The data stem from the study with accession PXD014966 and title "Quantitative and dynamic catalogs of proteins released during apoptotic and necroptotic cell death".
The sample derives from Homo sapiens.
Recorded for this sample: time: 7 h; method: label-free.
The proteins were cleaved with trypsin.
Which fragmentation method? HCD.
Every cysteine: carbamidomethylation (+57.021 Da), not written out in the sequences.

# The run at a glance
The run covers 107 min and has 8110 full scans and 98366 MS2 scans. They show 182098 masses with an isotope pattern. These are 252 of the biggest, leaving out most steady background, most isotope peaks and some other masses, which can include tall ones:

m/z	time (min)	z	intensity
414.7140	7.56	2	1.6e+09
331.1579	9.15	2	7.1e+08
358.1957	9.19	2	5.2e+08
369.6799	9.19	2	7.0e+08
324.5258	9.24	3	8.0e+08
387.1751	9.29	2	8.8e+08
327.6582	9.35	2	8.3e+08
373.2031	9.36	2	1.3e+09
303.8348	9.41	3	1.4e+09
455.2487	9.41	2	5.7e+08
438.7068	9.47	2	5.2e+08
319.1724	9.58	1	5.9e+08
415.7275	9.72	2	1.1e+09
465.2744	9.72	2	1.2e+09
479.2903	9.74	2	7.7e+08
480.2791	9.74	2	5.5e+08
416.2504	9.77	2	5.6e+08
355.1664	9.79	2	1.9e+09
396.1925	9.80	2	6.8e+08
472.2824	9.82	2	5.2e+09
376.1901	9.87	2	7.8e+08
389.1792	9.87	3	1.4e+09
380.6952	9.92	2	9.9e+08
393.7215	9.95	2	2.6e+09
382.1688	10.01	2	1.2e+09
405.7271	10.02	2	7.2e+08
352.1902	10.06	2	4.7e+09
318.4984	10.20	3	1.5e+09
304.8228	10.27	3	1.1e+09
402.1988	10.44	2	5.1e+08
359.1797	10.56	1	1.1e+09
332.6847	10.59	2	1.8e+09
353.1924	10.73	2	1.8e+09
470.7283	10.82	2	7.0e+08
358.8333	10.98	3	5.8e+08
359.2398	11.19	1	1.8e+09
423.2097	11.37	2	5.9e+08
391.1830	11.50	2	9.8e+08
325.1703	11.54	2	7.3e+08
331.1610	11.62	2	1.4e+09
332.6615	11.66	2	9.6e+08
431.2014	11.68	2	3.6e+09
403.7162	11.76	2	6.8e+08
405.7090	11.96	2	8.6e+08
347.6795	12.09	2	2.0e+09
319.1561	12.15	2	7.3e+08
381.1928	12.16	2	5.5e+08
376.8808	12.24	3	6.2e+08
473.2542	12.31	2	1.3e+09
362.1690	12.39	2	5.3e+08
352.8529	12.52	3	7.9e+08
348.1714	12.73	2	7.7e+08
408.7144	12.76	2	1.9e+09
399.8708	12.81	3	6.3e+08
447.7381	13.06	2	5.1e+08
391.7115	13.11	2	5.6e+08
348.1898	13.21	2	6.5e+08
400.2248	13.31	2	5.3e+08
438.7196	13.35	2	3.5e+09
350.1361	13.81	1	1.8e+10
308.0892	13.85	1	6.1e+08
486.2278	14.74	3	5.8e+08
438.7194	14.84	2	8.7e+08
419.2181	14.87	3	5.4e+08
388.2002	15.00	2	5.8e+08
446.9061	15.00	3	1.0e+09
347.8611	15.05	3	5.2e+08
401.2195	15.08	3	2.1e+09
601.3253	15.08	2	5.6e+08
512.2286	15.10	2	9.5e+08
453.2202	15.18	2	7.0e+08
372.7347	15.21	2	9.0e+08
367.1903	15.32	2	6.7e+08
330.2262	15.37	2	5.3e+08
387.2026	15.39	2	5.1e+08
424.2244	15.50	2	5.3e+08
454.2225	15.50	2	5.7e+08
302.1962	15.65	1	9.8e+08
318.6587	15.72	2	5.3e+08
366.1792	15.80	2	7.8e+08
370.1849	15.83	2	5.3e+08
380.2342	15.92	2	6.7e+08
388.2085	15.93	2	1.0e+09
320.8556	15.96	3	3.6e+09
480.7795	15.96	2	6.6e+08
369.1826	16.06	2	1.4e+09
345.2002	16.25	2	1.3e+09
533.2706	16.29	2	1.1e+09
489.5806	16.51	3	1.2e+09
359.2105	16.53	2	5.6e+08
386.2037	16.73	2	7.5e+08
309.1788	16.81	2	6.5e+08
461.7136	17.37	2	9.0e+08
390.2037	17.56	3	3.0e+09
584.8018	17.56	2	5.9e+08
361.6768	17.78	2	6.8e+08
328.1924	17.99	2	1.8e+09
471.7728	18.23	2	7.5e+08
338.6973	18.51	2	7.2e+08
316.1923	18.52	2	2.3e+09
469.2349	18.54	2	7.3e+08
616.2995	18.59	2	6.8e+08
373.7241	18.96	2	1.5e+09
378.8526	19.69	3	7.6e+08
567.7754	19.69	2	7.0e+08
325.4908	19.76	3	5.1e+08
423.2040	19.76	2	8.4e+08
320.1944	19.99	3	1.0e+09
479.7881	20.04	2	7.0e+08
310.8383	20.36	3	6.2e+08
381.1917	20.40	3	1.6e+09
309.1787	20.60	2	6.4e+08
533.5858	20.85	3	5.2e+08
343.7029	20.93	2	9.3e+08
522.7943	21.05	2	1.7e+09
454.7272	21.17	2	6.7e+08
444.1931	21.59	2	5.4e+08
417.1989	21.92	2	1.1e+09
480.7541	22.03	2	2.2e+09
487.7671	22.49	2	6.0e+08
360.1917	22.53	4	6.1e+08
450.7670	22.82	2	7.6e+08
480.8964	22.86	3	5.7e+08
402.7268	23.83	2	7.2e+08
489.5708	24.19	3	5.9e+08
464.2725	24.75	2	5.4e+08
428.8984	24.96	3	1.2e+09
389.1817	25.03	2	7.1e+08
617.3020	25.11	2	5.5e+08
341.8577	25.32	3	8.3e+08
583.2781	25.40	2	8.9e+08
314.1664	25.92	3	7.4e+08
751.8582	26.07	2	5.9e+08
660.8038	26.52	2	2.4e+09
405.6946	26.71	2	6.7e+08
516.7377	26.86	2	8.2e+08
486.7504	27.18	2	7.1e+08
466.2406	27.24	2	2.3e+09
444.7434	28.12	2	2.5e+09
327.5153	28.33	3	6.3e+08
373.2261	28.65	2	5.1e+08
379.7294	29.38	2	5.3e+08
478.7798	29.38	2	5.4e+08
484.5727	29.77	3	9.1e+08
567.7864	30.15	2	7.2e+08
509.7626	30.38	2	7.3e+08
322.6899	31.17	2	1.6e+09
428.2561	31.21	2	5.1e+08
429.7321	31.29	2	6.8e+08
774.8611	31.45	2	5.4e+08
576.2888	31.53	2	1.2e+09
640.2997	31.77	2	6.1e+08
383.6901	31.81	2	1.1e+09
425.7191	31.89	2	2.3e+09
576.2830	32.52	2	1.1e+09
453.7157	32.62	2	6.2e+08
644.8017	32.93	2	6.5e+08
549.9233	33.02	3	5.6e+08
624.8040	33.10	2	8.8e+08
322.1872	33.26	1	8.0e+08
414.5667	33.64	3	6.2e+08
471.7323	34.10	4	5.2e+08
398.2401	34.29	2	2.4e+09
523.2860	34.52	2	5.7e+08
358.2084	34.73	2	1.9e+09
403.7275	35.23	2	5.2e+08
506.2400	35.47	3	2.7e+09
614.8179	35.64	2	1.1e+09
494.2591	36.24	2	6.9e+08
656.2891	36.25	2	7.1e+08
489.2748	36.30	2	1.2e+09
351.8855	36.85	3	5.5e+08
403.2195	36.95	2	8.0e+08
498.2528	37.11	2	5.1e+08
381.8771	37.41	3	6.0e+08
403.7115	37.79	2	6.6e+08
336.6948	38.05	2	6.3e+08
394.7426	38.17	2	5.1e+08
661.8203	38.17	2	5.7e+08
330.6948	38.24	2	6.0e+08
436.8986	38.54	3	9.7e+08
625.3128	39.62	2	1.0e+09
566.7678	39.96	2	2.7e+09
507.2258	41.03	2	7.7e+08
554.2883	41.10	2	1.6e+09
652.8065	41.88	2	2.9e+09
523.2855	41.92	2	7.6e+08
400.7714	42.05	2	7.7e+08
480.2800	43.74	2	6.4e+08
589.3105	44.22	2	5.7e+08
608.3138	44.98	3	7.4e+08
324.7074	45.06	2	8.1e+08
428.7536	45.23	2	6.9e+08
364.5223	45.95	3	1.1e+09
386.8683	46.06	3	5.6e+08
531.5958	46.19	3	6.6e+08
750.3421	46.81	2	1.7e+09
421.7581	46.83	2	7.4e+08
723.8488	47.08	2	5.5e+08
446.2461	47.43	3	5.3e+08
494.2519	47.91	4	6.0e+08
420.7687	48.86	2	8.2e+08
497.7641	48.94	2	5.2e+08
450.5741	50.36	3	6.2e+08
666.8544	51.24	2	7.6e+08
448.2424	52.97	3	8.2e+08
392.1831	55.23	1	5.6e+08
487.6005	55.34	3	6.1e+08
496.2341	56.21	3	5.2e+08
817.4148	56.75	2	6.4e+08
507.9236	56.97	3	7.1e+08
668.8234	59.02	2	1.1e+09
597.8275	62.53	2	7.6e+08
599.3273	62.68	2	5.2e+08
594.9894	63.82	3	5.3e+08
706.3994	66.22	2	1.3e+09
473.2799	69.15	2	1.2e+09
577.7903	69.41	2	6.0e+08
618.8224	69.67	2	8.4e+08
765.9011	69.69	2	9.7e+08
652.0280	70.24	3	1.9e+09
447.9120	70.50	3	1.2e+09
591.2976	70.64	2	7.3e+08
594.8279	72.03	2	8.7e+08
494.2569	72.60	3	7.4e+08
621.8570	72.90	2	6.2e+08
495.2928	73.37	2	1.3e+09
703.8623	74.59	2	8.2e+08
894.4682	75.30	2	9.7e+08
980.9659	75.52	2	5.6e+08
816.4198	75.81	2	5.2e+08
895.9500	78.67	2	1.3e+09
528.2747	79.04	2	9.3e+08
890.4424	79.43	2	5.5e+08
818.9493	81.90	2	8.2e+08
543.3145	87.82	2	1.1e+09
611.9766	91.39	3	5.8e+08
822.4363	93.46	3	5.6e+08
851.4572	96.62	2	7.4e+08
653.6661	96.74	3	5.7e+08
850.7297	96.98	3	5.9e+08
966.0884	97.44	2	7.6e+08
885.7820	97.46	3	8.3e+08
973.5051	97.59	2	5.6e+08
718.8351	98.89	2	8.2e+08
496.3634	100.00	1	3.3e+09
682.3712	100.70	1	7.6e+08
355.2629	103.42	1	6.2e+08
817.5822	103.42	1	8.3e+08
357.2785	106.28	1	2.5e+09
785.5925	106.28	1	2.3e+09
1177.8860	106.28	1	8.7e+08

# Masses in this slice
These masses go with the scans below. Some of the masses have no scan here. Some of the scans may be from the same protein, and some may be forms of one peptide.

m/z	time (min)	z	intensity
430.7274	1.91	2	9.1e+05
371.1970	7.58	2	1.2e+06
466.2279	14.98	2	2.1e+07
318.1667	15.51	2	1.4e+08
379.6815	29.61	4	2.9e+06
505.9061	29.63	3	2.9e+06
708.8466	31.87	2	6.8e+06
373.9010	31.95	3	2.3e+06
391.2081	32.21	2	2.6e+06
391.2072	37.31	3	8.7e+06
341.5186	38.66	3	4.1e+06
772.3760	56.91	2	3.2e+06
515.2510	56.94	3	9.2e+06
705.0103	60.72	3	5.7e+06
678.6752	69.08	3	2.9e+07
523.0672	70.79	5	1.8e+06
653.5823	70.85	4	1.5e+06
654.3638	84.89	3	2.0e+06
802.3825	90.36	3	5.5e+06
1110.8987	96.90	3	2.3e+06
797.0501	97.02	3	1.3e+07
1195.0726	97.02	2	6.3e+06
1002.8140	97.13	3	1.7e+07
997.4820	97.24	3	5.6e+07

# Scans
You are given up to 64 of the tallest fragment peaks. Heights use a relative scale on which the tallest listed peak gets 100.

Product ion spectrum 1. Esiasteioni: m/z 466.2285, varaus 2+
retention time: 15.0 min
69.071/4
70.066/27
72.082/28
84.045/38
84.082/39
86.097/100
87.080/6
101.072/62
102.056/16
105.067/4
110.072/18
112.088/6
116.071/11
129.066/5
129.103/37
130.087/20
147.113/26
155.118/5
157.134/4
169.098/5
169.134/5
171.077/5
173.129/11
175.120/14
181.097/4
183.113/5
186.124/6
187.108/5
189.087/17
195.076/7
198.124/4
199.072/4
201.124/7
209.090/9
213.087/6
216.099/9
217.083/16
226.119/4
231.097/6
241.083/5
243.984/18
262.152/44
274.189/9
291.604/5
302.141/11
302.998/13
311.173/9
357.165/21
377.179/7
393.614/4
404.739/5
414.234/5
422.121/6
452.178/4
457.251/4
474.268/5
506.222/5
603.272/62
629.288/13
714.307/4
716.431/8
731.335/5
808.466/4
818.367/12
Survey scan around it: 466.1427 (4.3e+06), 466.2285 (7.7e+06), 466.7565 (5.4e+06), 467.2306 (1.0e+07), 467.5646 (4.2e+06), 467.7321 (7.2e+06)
Leading candidate: ISQPEDSR
P(correct): 99%
What each peak is: imm L/I (86.097); y5 (603.272); imm Q (101.072); y2 (262.152); imm E-H2O (84.045); imm P (70.066); y6-H2O^2 (357.165); imm E (102.056); y1 (175.120); y7 (818.367); y5^2 (302.141); a2 (173.129); b3-H2O (311.173); b2 (201.124); y3 (377.179); imm R-NH3 (112.088); y6 (731.335); b2-H2O (183.113); y4 (506.222); y6-NH3 (714.307)

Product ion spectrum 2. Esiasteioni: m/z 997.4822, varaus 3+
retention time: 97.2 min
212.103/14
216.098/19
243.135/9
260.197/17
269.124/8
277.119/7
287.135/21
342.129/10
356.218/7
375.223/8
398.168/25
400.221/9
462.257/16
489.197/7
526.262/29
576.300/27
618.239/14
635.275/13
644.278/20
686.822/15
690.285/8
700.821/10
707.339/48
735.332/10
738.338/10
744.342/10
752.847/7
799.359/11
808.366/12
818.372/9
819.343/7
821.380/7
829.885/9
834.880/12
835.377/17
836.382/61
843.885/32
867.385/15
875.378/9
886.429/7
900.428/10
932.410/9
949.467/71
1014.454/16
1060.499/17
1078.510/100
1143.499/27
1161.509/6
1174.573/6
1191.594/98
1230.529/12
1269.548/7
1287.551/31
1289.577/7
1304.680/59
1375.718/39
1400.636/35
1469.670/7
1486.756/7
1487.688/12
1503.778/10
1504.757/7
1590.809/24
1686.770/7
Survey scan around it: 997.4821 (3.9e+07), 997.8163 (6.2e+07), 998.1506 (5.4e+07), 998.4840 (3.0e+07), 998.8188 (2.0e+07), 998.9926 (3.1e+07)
Leading candidate: PNGEKPDEFESGISQALLELEMNSDLK
P(correct): 99%
What each peak is: y9 (1078.510); y10 (1191.594); y8 (949.467); y7 (836.382); y11 (1304.680); y6 (707.339); y12 (1375.718); b13 (1400.636); b16^2 (843.885); b12 (1287.551); b5 (526.262); y5 (576.300); b10 (1143.499); b4 (398.168); y14 (1590.809); internal-SQA (287.135); b12^2 (644.278); internal-SQ (216.098); y2 (260.197); y9-H2O (1060.499); b16-NH3^2 (835.377); y4 (462.257); b9 (1014.454); b8 (867.385); b2 (212.103); internal-PDEFE (618.239); b12-H2O^2 (635.275); b11 (1230.529); b15^2 (808.366); b16-H2O^2 (834.880); b15-H2O^2 (799.359); y13 (1503.778); internal-PDE (342.129); b17^2 (900.428); b13^2 (700.821); b7 (738.338); b14^2 (744.342); b14-H2O^2 (735.332); internal-LE (243.135); y7-H2O (818.372); internal-ISQA (400.221); y3 (375.223); b3 (269.124); internal-PDEF (489.197); y13-NH3 (1486.756); b16 (1686.770); internal-EF (277.119); b12-H2O (1269.548); internal-LLE (356.218); y10-NH3 (1174.573)

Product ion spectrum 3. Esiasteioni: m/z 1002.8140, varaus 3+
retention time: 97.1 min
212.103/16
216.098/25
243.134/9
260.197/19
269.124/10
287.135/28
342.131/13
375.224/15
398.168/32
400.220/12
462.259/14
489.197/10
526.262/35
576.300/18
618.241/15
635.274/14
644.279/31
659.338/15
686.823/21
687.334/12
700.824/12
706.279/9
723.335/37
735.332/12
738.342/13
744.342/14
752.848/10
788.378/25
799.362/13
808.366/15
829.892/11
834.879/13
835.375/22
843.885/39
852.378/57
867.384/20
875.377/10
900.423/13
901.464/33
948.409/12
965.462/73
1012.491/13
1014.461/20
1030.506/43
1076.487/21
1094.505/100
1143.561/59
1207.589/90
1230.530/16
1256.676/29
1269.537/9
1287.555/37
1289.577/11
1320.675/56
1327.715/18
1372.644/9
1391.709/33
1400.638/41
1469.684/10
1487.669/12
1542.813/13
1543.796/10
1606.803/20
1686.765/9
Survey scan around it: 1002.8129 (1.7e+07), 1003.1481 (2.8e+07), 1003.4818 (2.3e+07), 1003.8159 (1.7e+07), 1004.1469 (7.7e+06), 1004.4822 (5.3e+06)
Against scan 2, this peptide measures about 16.00 Da heavier. The peaks in common include scan 2's b15^2, b16, b16^2, b17^2, y2, y3, y4 and y5. Moved by the same mass: that scan's y6 to 723.335, y7 to 852.378, y8 to 965.462, y9 to 1094.505, y10 to 1207.589.
Leading candidate: PNGEKPDEFESGISQALLELEM(+15.99)NSDLK
P(correct): 99%
What each peak is: y9 (1094.505); y10 (1207.589); y8 (965.462); y7 (852.378); y11 (1320.675); y9-CH4SO (1030.506); b13 (1400.638); b16^2 (843.885); b12 (1287.555); y6 (723.335); b5 (526.262); y8-CH4SO (901.464); y12 (1391.709); b4 (398.168); b12^2 (644.279); y11-CH4SO (1256.676); internal-SQA (287.135); y7-CH4SO (788.378); internal-SQ (216.098); b16-NH3^2 (835.375); y9-H2O (1076.487); b8 (867.384); b9 (1014.461); y14 (1606.803); y2 (260.197); y5 (576.300); y12-CH4SO (1327.715); b11 (1230.530); b2 (212.103); b15^2 (808.366); y3 (375.224); internal-PDEFE (618.241); y6-CH4SO (659.338); b14^2 (744.342); y4 (462.259); b12-H2O^2 (635.274); b19-H2O^2 (1012.491); b16-H2O^2 (834.879); b15-H2O^2 (799.362); b7 (738.342); internal-PDE (342.131); y14-CH4SO (1542.813); b17^2 (900.423); b13^2 (700.824); b14 (1487.669); internal-ISQA (400.220); b14-H2O^2 (735.332); b3 (269.124); internal-PDEF (489.197); b12-H2O (1269.537); internal-LE (243.134); a13 (1372.644); b16 (1686.765)

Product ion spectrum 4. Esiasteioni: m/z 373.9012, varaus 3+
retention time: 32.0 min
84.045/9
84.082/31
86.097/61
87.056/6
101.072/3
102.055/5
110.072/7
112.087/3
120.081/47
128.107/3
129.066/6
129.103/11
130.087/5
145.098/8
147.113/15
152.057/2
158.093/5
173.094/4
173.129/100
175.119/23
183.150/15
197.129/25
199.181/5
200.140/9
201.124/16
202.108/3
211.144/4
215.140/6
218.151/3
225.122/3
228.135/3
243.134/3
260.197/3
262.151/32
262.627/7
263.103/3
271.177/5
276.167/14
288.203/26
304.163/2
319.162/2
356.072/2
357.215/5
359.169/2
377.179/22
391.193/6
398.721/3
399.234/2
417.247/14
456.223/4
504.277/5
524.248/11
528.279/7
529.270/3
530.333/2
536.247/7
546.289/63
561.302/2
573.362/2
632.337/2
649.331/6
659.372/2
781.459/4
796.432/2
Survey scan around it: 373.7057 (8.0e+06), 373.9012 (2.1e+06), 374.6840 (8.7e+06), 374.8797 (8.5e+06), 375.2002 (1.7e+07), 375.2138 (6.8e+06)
Leading candidate: KPILLVHGDK
P(correct): 90%
What each peak is: imm L/I (86.097); imm K-NH3 (84.082); y1 (147.113); y1-H2O (129.103); imm H (110.072); y1-NH3 (130.087); y7 (781.459); y4 (456.223); b4-NH3^2 (218.151); y3 (319.162)

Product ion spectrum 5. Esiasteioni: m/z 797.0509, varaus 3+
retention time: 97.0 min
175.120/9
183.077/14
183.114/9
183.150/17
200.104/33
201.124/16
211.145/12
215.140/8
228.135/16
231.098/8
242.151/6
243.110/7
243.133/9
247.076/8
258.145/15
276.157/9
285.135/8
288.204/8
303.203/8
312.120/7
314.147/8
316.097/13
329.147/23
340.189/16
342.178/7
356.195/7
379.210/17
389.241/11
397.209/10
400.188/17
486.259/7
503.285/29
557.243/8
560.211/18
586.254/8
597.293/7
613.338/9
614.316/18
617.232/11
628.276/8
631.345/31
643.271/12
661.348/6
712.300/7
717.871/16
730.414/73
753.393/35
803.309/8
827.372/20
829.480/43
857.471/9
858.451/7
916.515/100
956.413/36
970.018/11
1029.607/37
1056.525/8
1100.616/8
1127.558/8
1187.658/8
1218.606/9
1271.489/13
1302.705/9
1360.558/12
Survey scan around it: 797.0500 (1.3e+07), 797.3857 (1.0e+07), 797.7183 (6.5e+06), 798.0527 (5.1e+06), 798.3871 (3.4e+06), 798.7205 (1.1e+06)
Leading candidate: AQEACGPLEMDSALSVVQNLEK
P(correct): 99%
What each peak is: y8 (916.515); y6 (730.414); y7 (829.480); y9 (1029.607); b9 (956.413); b2 (200.104); y5 (631.345); y4 (503.285); b3 (329.147); b8 (827.372); y5-NH3 (614.316); b5 (560.211); internal-PL-CO (183.150); b4 (400.188); internal-LS (201.124); internal-PLE (340.189); internal-VQ (228.135); y2-H2O (258.145); b2-NH3 (183.077); b12-H2O (1271.489); b13 (1360.558); internal-PL (211.145); y3 (389.241); b6 (617.232); internal-GPLE (397.209); y2 (276.157); y5-H2O (613.338); y12 (1302.705); internal-LE (243.133); internal-LS-H2O (183.114); y11 (1187.658); internal-PLEMD (586.254); internal-MD (247.076); internal-LE-CO (215.140); internal-QNL (356.195); internal-VQN (342.178); b3-NH3 (312.120); internal-QN (243.110); y4-NH3 (486.259)

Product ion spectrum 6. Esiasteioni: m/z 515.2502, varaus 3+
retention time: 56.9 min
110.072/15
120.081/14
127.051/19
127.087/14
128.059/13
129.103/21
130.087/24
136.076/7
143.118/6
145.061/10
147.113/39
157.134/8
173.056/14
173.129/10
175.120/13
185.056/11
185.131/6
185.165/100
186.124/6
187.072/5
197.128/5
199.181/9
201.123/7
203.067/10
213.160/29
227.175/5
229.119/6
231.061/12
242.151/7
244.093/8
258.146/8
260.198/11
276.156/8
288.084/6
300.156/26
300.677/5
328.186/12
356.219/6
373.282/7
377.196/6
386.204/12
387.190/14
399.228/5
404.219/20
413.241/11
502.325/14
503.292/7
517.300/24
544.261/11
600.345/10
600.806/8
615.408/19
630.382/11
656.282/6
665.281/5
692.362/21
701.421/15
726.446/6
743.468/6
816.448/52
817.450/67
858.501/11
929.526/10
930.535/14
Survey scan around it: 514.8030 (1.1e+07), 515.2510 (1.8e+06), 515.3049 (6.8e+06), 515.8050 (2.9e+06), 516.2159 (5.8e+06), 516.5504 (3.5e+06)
Leading candidate: DDILNGSHPVSFDK
P(correct): 90%
What each peak is: y1 (147.113); y1-NH3 (130.087); y6 (692.362); y1-H2O (129.103); imm H (110.072); imm F (120.081); b2 (231.061); y10^2 (544.261); a2 (203.067); y11^2 (600.806)
Looks chimeric with: GDDQLELIK, 2+, precursor 515.77. Ions: b2 (173.056); y2 (260.198); b3 (288.084); y3 (373.282); y4 (502.325); y5 (615.408); y6 (743.468)

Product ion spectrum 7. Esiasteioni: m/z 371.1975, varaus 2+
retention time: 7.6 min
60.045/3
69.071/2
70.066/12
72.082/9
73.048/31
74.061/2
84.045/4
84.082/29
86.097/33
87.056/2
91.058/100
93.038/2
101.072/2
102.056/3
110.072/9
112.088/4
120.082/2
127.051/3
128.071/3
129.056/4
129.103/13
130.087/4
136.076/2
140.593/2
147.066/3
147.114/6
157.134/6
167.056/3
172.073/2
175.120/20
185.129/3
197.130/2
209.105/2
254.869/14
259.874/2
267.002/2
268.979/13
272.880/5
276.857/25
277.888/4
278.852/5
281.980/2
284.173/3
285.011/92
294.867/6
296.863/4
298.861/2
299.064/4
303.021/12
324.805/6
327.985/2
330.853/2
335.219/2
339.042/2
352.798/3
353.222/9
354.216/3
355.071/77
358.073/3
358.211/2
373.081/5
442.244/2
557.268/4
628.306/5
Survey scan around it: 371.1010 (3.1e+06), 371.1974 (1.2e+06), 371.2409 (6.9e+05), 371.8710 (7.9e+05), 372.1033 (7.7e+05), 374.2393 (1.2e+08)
Leading candidate: IADGTHK
P(correct): 90%
What each peak is: imm L/I (86.097); imm K-NH3 (84.082); y1-H2O (129.103); imm H (110.072); a2 (157.134); y1 (147.114); y6 (628.306); y1-NH3 (130.087); y5 (557.268); b2 (185.129); y2 (284.173); y4 (442.244); imm T (74.061)

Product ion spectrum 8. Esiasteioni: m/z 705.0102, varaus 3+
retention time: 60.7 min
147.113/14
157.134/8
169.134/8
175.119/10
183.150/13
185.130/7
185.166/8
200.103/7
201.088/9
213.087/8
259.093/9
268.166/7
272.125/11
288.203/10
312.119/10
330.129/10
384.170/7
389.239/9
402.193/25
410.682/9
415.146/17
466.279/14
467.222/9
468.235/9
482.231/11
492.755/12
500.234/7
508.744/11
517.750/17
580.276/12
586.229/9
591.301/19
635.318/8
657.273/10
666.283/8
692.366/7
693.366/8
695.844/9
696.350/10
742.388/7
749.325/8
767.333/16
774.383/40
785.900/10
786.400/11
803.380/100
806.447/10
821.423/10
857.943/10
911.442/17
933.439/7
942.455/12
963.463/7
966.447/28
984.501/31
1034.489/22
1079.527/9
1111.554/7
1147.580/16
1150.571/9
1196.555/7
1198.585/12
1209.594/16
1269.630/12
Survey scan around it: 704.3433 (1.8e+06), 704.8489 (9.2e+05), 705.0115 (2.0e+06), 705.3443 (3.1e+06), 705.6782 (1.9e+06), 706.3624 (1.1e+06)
Leading candidate: TPDTNHTPVALYPDSDLEK
P(correct): 90%
What each peak is: y7 (803.380); y8 (966.447); y7^2 (402.193); b10 (1034.489); y5 (591.301); b10^2 (517.750); internal-PDSD (415.146); b11 (1147.580); b7 (767.333); y1 (147.113); b9^2 (482.231); b10-H2O^2 (508.744); internal-PDSDLE (657.273); b13-NH3^2 13C (696.350); y9 (1079.527); b13-NH3^2 (695.844); y3 (389.239); y10 (1150.571); internal-PD (213.087); internal-AL-CO (157.134); b7-H2O (749.325); b6 (666.283); b7^2 (384.170); b9 (963.463); internal-AL (185.130); internal-PVA (268.166)

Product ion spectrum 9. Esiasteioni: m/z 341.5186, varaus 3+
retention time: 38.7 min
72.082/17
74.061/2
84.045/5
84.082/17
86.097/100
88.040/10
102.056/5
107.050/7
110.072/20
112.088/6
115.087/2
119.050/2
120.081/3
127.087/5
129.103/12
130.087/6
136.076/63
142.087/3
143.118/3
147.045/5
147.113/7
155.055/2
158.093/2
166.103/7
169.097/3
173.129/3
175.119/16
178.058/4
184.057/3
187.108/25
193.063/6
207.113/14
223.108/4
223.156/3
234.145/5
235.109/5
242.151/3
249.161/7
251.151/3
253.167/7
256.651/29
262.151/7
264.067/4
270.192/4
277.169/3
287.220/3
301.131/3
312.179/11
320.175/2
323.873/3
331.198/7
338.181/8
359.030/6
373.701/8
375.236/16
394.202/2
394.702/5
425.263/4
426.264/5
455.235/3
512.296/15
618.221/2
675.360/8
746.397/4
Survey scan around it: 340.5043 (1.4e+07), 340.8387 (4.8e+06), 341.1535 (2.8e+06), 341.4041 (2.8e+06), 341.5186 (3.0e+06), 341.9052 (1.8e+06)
Leading candidate: LYAYHLSR
P(correct): 99%
What each peak is: imm L/I (86.097); imm Y (136.076); y4^2 (256.651); imm H (110.072); y3 (375.236); y1 (175.119); y4 (512.296); internal-YA-CO (207.113); y5^2 (338.181); y5 (675.360); y6^2 (373.701); a2 (249.161); y2 (262.151); imm R-NH3 (112.088); internal-YA (235.109); y6 (746.397); internal-YH (301.131); internal-HL (251.151); y7^2 (455.235); internal-HL-CO (223.156); y1-NH3 (158.093)

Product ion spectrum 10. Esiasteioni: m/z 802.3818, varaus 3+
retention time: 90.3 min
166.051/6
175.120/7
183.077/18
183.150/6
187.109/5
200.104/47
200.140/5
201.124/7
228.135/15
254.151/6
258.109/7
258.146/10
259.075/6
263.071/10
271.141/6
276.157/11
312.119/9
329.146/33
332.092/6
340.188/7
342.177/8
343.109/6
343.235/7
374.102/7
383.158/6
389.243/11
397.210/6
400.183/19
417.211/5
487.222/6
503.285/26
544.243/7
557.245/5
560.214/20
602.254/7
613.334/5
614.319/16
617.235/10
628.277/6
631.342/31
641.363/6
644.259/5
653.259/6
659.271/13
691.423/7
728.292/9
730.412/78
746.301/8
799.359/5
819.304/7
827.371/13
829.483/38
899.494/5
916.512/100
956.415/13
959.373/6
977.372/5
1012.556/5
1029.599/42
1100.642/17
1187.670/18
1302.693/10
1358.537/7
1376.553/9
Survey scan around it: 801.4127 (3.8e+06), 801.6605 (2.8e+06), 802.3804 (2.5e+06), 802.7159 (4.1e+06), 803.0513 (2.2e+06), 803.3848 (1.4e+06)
Relative to scan 5, the neutral mass is about 15.99 Da heavier. The peaks in common include that scan's y4, y5, y6, y7, y8, y9, y11 and y12. Shifted by that mass: scan 5's b13 to 1376.553.
Leading candidate: AQEACGPLEM(+15.99)DSALSVVQNLEK
P(correct): 99%
What each peak is: y8 (916.512); y6 (730.412); b2 (200.104); y9 (1029.599); y7 (829.483); b3 (329.146); y5 (631.342); y4 (503.285); b5 (560.214); b4 (400.183); b2-NH3 (183.077); y11 (1187.670); y10 (1100.642); y5-NH3 (614.319); internal-VQ (228.135); b9 (956.415); b8 (827.371); y3 (389.243); y2 (276.157); y2-H2O (258.146); b6 (617.235); internal-M(+15.99)D (263.071); y12 (1302.693); b3-NH3 (312.119); b13 (1376.553); internal-VQN (342.177); internal-LS (201.124); internal-QE (258.109); internal-PLE (340.188); b13-H2O (1358.537); internal-PLEM(+15.99)D (602.254); internal-PLEM(+15.99) (487.222); internal-GPLE (397.210); b4-NH3 (383.158); internal-SV (187.109); y5-H2O (613.334); internal-VQ-CO (200.140); y8-NH3 (899.494)

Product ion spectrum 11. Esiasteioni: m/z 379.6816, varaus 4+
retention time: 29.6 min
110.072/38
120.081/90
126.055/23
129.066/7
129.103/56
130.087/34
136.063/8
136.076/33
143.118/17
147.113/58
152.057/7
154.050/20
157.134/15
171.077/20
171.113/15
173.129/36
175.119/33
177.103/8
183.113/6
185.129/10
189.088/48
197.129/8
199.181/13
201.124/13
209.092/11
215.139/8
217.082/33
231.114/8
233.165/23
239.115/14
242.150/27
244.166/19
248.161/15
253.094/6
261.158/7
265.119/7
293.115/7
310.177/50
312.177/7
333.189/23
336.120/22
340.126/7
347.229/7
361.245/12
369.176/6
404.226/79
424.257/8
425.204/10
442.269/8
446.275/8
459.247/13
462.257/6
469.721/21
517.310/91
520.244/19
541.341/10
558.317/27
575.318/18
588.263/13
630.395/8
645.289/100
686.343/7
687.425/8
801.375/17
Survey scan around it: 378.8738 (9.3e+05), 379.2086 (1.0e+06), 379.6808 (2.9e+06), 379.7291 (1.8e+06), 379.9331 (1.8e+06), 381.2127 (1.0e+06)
Leading candidate: SEFITHDSHDSIK
P(correct): 99%
What each peak is: imm F (120.081); y1 (147.113); y1-H2O (129.103); a2 (189.088); imm H (110.072); y1-NH3 (130.087); b2 (217.082); y8^2 (469.721); y9^2 (520.244); y7 (801.375); internal-HDS (340.126); y6 (686.343); y3 (347.229); y4 (462.257)

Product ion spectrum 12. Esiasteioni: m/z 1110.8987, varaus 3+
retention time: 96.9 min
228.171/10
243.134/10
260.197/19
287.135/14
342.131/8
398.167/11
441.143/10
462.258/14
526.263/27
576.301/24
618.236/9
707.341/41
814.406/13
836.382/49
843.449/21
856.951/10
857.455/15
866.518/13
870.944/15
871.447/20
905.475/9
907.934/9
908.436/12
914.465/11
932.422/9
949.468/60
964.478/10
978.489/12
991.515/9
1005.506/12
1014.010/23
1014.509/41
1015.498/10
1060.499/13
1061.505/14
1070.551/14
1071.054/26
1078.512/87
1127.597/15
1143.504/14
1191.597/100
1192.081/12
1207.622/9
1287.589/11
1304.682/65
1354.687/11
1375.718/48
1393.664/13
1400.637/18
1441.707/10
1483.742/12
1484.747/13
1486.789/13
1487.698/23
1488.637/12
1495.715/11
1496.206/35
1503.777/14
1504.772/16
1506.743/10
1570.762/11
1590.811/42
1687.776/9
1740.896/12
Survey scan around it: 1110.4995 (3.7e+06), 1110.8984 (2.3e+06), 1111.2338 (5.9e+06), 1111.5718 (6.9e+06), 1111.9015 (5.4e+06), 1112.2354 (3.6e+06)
Relative to scan 2, this peptide measures about 340.25 Da heavier. Recurring here: that scan's y7, y8, y9, y10, y11, y12, y13 and y14. Moved by the same mass: scan 2's b5 to 866.518 (b8 here), b8 to 1207.622 (b11 here), b9 to 1354.687 (b12 here), b10 to 1483.742 (b13 here), b11 to 1570.762 (b14 here).
Leading candidate: IVKPNGEKPDEFESGISQALLELEMNSDLK
P(correct): 99%
What each peak is: y10 (1191.597); y9 (1078.512); y11 (1304.682); y8 (949.468); y7 (836.382); y12 (1375.718); y14 (1590.811); y6 (707.341); b19^2 13C (1014.509); y27^2 13C (1496.206); internal-PNGEK (526.263); b20^2 13C (1071.054); y5 (576.301); b19^2 (1014.010); y15-H2O^2 (843.449); b16^2 13C (871.447); y2 (260.197); y13 13C (1504.772); b16^2 (870.944); internal-SQA (287.135); y4 (462.258); y9-H2O 13C (1061.505); b20^2 (1070.551); y13 (1503.777); b8 (866.518); y9-H2O (1060.499); b15^2 (814.406); b13 13C (1484.747); b18^2 (978.489); b16 (1740.896); b19-NH3^2 (1005.506); b13 (1483.742); b17^2 (914.465); internal-PNGE (398.167); b12 (1354.687); b14 (1570.762); y27^2 (1495.715); internal-LE (243.134); internal-VK (228.171); b11 (1207.622); internal-PDE (342.131)

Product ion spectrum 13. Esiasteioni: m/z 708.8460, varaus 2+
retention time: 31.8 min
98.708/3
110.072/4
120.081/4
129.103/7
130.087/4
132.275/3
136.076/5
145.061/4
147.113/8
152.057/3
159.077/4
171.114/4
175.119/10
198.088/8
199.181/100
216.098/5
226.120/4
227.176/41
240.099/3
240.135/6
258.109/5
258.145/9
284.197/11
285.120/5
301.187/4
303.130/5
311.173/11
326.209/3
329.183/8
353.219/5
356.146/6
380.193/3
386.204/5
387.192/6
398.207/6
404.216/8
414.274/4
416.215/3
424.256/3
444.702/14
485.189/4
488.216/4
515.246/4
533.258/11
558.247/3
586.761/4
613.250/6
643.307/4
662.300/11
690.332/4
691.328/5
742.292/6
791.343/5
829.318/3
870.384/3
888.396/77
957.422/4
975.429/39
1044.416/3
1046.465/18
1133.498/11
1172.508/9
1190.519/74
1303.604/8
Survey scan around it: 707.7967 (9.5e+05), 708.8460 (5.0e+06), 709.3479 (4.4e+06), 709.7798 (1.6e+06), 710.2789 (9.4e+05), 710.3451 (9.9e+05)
Leading candidate: ILGSASPEEEQEK
P(correct): 99%
What each peak is: a2 (199.181); y7 (888.396); y11 (1190.519); b2 (227.176); y8 (975.429); y9 (1046.465); y7^2 (444.702); y5 (662.300); y4 (533.258); y10 (1133.498); b3 (284.197); y11-H2O (1172.508); y2-H2O (258.145); y12 (1303.604); internal-GSA-H2O (198.088); internal-LGSA (329.183); y3 (404.216); y1 (147.113); y1-H2O (129.103); internal-PEEEQE (742.292); internal-PEEEQ (613.250); internal-PEE (356.146); y3-NH3 (387.192); y3-H2O (386.204); internal-GSA (216.098); internal-EQ (258.109); b4-H2O (353.219); internal-GSAS (303.130); y6 (791.343); internal-LG (171.114); y8^2 (488.216); internal-GS (145.061); y11-H2O^2 (586.761); internal-PEEE (485.189); y1-NH3 (130.087); y4-H2O (515.246); internal-SA (159.077); y8-H2O (957.422); y7-H2O (870.384); internal-EQ-H2O (240.099); y10-H2O^2 (558.247); b5-H2O (424.256)

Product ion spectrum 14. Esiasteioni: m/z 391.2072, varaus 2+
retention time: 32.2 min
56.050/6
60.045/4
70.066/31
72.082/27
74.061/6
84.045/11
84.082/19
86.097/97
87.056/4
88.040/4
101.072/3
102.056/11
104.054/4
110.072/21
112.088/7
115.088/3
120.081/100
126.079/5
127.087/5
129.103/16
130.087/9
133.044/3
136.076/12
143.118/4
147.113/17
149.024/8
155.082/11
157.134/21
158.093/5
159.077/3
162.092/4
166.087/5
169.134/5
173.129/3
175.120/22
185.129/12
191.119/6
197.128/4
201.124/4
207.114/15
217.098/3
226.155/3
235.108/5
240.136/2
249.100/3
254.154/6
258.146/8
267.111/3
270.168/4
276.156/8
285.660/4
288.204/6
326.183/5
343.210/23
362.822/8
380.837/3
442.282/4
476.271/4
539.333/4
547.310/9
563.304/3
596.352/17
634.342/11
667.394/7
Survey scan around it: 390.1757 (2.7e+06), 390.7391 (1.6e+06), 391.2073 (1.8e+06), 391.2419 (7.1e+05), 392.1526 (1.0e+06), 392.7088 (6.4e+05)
Leading candidate: FSASIEK
P(correct): 98%
What each peak is: imm F (120.081); imm L/I (86.097); imm K-NH3 (84.082); y1 (147.113); y1-H2O (129.103); a2 (207.114); y6 (634.342); imm E (102.056); imm E-H2O (84.045); y1-NH3 (130.087); y5 (547.310); y2 (276.156); y2-H2O (258.146); b2 (235.108); y4 (476.271); imm S (60.045); internal-SI (201.124); internal-SA (159.077); internal-SI-CO (173.129); b2-H2O (217.098)
Looks chimeric with: LAGPVPAR, 2+, precursor 390.74. Ions: y1 (175.120); b2 (185.129); y3 (343.210); y4 (442.282); y5 (539.333); y6 (596.352); y7 (667.394)

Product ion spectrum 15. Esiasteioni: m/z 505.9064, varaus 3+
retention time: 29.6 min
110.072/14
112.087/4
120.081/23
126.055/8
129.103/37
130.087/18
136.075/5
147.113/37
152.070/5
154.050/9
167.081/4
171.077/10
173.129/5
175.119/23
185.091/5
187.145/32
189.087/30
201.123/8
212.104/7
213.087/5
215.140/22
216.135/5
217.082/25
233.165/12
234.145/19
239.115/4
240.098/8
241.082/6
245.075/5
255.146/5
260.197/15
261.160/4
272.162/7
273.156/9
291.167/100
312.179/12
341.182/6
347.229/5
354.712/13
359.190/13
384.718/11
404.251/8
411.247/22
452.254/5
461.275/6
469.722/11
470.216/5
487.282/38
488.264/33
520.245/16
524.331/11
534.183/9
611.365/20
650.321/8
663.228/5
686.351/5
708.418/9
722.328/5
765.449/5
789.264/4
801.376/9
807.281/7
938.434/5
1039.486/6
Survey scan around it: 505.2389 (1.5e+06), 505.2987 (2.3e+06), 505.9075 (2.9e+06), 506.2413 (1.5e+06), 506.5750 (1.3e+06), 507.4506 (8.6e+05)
Same neutral mass as scan 11, in a different charge state and at about the same time. The peaks in common include scan 11's b2, y1, y3, y6, y7, y8^2 and y9^2.
Leading candidate: SEFITHDSHDSIK
P(correct): 99%
What each peak is: y1-H2O (129.103); y1 (147.113); a2 (189.087); b2 (217.082); imm F (120.081); y1-NH3 (130.087); y9^2 (520.245); y2 (260.197); imm H (110.072); y8^2 (469.722); y7 (801.376); y11^2 (650.321); y9 (1039.486); y8 (938.434); y6 (686.351); y3 (347.229)

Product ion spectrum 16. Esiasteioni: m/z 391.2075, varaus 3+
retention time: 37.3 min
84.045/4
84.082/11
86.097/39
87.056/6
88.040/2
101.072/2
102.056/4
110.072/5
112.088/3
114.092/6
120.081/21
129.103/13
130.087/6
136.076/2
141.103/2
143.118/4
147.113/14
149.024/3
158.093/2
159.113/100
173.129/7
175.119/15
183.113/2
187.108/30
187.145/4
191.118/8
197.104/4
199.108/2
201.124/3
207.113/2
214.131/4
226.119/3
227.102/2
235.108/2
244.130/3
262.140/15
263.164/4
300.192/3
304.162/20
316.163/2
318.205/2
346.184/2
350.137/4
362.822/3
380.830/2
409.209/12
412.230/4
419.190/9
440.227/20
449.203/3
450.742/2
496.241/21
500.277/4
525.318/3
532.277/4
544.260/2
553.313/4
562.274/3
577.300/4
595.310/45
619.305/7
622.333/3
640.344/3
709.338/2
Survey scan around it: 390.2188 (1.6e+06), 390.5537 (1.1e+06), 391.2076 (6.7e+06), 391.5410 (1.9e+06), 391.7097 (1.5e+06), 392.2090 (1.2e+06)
Leading candidate: GRPEISLDER
P(correct): 99%
What each peak is: imm L/I (86.097); y2 (304.162); b4 (440.227); y1 (175.119); y3 (419.190); y5 (619.305); b5 (553.313); imm E-H2O (84.045); y4 (532.277); b2 (214.131); b2-NH3 (197.104); a4 (412.230); imm E (102.056); b6 (640.344); b6-H2O (622.333); imm R-NH3 (112.088); a5 (525.318); y1-NH3 (158.093); imm D (88.040)

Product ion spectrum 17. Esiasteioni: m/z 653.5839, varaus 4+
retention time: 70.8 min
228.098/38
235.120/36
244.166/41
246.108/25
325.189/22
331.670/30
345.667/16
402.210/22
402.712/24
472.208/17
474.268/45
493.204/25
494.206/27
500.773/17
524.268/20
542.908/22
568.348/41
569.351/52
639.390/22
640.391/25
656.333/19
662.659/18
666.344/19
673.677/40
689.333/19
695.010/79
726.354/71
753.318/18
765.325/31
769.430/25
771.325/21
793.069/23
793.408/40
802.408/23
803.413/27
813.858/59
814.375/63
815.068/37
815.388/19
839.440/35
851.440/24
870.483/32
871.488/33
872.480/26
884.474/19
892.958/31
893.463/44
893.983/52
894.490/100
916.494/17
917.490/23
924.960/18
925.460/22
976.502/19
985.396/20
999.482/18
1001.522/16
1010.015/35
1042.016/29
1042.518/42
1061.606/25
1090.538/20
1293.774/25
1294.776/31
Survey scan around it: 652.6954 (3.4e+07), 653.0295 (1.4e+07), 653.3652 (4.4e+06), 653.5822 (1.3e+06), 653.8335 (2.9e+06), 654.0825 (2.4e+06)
Leading candidate: AVSTGLPHM(+15.99)IQELQNHIHDEGLR
P(correct): 90%
What each peak is: y17^3 (695.010); y6 (726.354); y4 (474.268); y15-CH4SO^2 13C (893.463); y17^2 13C (1042.518); y7 (839.440); y17-CH4SO^2 (1010.015); y15-CH4SO^2 (892.958); y17^2 (1042.016); y14^2 (851.440); y15^2 13C (925.460); y9 (1090.538); y11^2 (666.344); y8 (976.502); y15^2 (924.960); y16^3 (662.659)

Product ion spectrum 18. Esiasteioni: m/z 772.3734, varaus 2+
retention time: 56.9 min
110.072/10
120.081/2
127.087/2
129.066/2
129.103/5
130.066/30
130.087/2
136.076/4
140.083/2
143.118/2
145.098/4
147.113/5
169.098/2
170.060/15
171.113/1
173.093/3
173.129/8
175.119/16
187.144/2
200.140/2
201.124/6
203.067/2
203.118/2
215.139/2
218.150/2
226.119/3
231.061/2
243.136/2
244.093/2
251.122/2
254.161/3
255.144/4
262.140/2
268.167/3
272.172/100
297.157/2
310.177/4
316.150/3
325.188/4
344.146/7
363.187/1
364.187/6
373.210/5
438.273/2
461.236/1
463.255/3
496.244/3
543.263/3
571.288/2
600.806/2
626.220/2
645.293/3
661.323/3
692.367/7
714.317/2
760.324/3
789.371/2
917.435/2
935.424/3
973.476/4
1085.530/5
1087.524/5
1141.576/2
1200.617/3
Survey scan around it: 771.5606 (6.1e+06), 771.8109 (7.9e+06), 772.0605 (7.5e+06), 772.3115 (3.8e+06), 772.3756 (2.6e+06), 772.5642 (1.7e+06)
The same neutral mass as scan 6, at another charge and at about the same time. Recurring here: scan 6's b2, y1, y6 and y11^2.
Leading candidate: DDILNGSHPVSFDK
P(correct): 99%
What each peak is: imm H (110.072); y6 (692.367); b3 (344.146); y10 (1087.524); y1 (147.113); y1-H2O (129.103); y9 (973.476); a3 (316.150); y11 (1200.617); y4 (496.244); b2 (231.061); y1-NH3 (130.087); y11^2 (600.806); y2 (262.140); a2 (203.067); imm F (120.081)

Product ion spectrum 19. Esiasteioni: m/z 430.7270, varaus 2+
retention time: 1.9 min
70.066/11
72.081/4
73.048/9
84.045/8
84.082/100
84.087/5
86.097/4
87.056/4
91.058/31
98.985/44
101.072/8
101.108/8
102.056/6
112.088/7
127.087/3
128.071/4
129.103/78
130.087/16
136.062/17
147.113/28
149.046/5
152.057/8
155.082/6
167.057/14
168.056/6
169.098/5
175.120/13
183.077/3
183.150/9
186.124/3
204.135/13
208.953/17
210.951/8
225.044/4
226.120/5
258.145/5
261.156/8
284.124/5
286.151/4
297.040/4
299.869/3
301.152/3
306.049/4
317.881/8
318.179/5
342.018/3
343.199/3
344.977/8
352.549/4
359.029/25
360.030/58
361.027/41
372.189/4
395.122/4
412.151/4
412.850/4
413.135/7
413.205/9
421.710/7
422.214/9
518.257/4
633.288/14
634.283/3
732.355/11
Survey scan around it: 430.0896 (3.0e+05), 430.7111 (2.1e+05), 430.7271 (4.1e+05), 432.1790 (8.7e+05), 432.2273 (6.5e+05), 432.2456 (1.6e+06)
Leading candidate: KVDEQNK
P(correct): 90%
What each peak is: imm K-NH3 (84.082); y1-H2O (129.103); y1 (147.113); y1-NH3 (130.087); y5 (633.288); y6 (732.355); precursor-NH3^2 (422.214); imm E-H2O (84.045); y2 (261.156); a1 (101.108); imm Q (101.072); imm E (102.056); y4 (518.257); imm V (72.081); y3-NH3 (372.189); imm N (87.056); b3 (343.199)

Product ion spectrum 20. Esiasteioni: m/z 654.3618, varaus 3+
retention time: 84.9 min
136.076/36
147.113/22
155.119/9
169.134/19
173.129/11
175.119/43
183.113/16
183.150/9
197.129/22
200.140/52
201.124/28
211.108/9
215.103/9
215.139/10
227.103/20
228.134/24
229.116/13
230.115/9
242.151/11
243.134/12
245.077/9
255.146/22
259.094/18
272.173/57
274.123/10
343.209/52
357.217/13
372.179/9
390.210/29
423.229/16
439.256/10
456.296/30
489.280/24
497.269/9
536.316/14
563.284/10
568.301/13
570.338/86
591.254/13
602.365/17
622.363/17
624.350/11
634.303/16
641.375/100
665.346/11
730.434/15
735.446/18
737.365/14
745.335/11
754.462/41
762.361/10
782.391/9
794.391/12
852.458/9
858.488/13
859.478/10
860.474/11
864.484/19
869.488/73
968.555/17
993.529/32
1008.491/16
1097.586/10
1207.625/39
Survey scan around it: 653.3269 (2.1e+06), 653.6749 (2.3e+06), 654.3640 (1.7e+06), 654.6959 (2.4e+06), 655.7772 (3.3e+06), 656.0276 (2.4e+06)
Leading candidate: AKPEPVIEEVDLANLAPR
P(correct): 99%
What each peak is: y6 (641.375); y5 (570.338); y8 (869.488); y2 (272.173); b2 (200.140); y3 (343.209); y1 (175.119); y7 (754.462); b11 (1207.625); b9 (993.529); y4 (456.296); internal-NL (228.134); internal-PV (197.129); y2-NH3 (255.146); internal-PE (227.103); internal-PV-CO (169.134); b8 (864.484); b7 (735.446); internal-EE (259.094); b6 (622.363); y9 (968.555); internal-PEPV (423.229); b2-NH3 (183.113); internal-PVIEE (568.301); internal-IE (243.134); y6-NH3 (624.350); internal-IE-CO (215.139); internal-EPVI (439.256); internal-VD (215.103); y8-NH3 (852.458); b9^2 (497.269); internal-IEE (372.179)

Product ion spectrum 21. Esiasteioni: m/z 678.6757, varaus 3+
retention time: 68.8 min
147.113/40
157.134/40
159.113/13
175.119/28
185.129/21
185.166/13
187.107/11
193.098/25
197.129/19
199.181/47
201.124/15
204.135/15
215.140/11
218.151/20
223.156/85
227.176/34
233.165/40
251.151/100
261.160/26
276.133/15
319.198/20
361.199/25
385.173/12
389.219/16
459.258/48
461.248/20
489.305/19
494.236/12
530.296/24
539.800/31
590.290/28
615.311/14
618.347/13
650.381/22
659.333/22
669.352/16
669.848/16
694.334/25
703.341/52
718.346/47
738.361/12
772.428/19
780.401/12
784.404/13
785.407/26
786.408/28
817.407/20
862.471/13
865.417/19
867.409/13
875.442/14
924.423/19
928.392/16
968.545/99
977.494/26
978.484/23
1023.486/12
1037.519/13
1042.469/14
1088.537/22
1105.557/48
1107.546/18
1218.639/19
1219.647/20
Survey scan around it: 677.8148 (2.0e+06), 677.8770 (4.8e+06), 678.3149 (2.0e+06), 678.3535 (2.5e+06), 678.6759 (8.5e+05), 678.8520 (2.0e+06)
Leading candidate: LLSDSLPPSTGTFQEAQSR
P(correct): 90%
What each peak is: y13^2 (703.341); y6 (718.346); a2 (199.181); b2 (227.176); y5 (590.290); y1 (175.119); y13-H2O^2 (694.334); y4 (461.248); y7 (865.417); y9 (1023.486)

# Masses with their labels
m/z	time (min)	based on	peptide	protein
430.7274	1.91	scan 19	KVDEQNK	MYO5A
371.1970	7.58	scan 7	IADGTHK	TDP1
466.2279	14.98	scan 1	ISQPEDSR	SZRD1
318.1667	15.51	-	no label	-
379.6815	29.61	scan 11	SEFITHDSHDSIK	SETD2
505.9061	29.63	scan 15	SEFITHDSHDSIK	SETD2
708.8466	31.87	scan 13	ILGSASPEEEQEK	SZRD1
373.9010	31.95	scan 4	KPILLVHGDK	TDP1
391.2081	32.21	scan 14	FSASIEK	SETD2
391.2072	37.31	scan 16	GRPEISLDER	SETD2
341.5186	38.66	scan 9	LYAYHLSR	DPP3
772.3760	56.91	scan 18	DDILNGSHPVSFDK	TLN1
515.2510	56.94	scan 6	DDILNGSHPVSFDK	TLN1
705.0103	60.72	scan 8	TPDTNHTPVALYPDSDLEK	-
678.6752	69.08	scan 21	LLSDSLPPSTGTFQEAQSR	TLN1
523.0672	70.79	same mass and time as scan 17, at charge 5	AVSTGLPHM(+15.99)IQELQNHIHDEGLR	CUL2
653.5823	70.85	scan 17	AVSTGLPHM(+15.99)IQELQNHIHDEGLR	CUL2
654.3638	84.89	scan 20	AKPEPVIEEVDLANLAPR	CCDC12
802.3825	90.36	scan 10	AQEACGPLEM(+15.99)DSALSVVQNLEK	TLN1
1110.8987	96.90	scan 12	IVKPNGEKPDEFESGISQALLELEMNSDLK	RPS7
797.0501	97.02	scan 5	AQEACGPLEMDSALSVVQNLEK	TLN1
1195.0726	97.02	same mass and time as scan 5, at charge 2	AQEACGPLEMDSALSVVQNLEK	TLN1
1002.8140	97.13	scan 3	PNGEKPDEFESGISQALLELEM(+15.99)NSDLK	RPS7
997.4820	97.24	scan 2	PNGEKPDEFESGISQALLELEMNSDLK	RPS7

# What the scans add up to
- Scans 1 and 13: 2 peptides of SUZ RNA-binding domain-containing (SZRD1, Q7Z422). These scans cover residues 102-114 and 123-130 of its 152 residues.
- Scans 2, 3 and 12: 2 peptides of Small ribosomal subunit protein eS7 (RPS7, P62081). These scans cover residues 8-37 of its 194 residues.
- Scans 4 and 7: 2 peptides of Tyrosyl-DNA phosphodiesterase 1 (TDP1, Q9NUW8). These scans cover residues 222-231 and 305-311 of its 608 residues.
- Scans 5, 6, 10, 18 and 21: 3 peptides of Talin-1 (TLN1, Q9Y490). These scans cover residues 221-234, 1041-1062 and 1223-1241 of its 2541 residues.
- Scans 11, 14, 15 and 16: 3 peptides of Histone-lysine N-methyltransferase SETD2 (SETD2, Q9BYW2). These scans cover residues 341-347, 638-650 and 975-984 of its 2564 residues.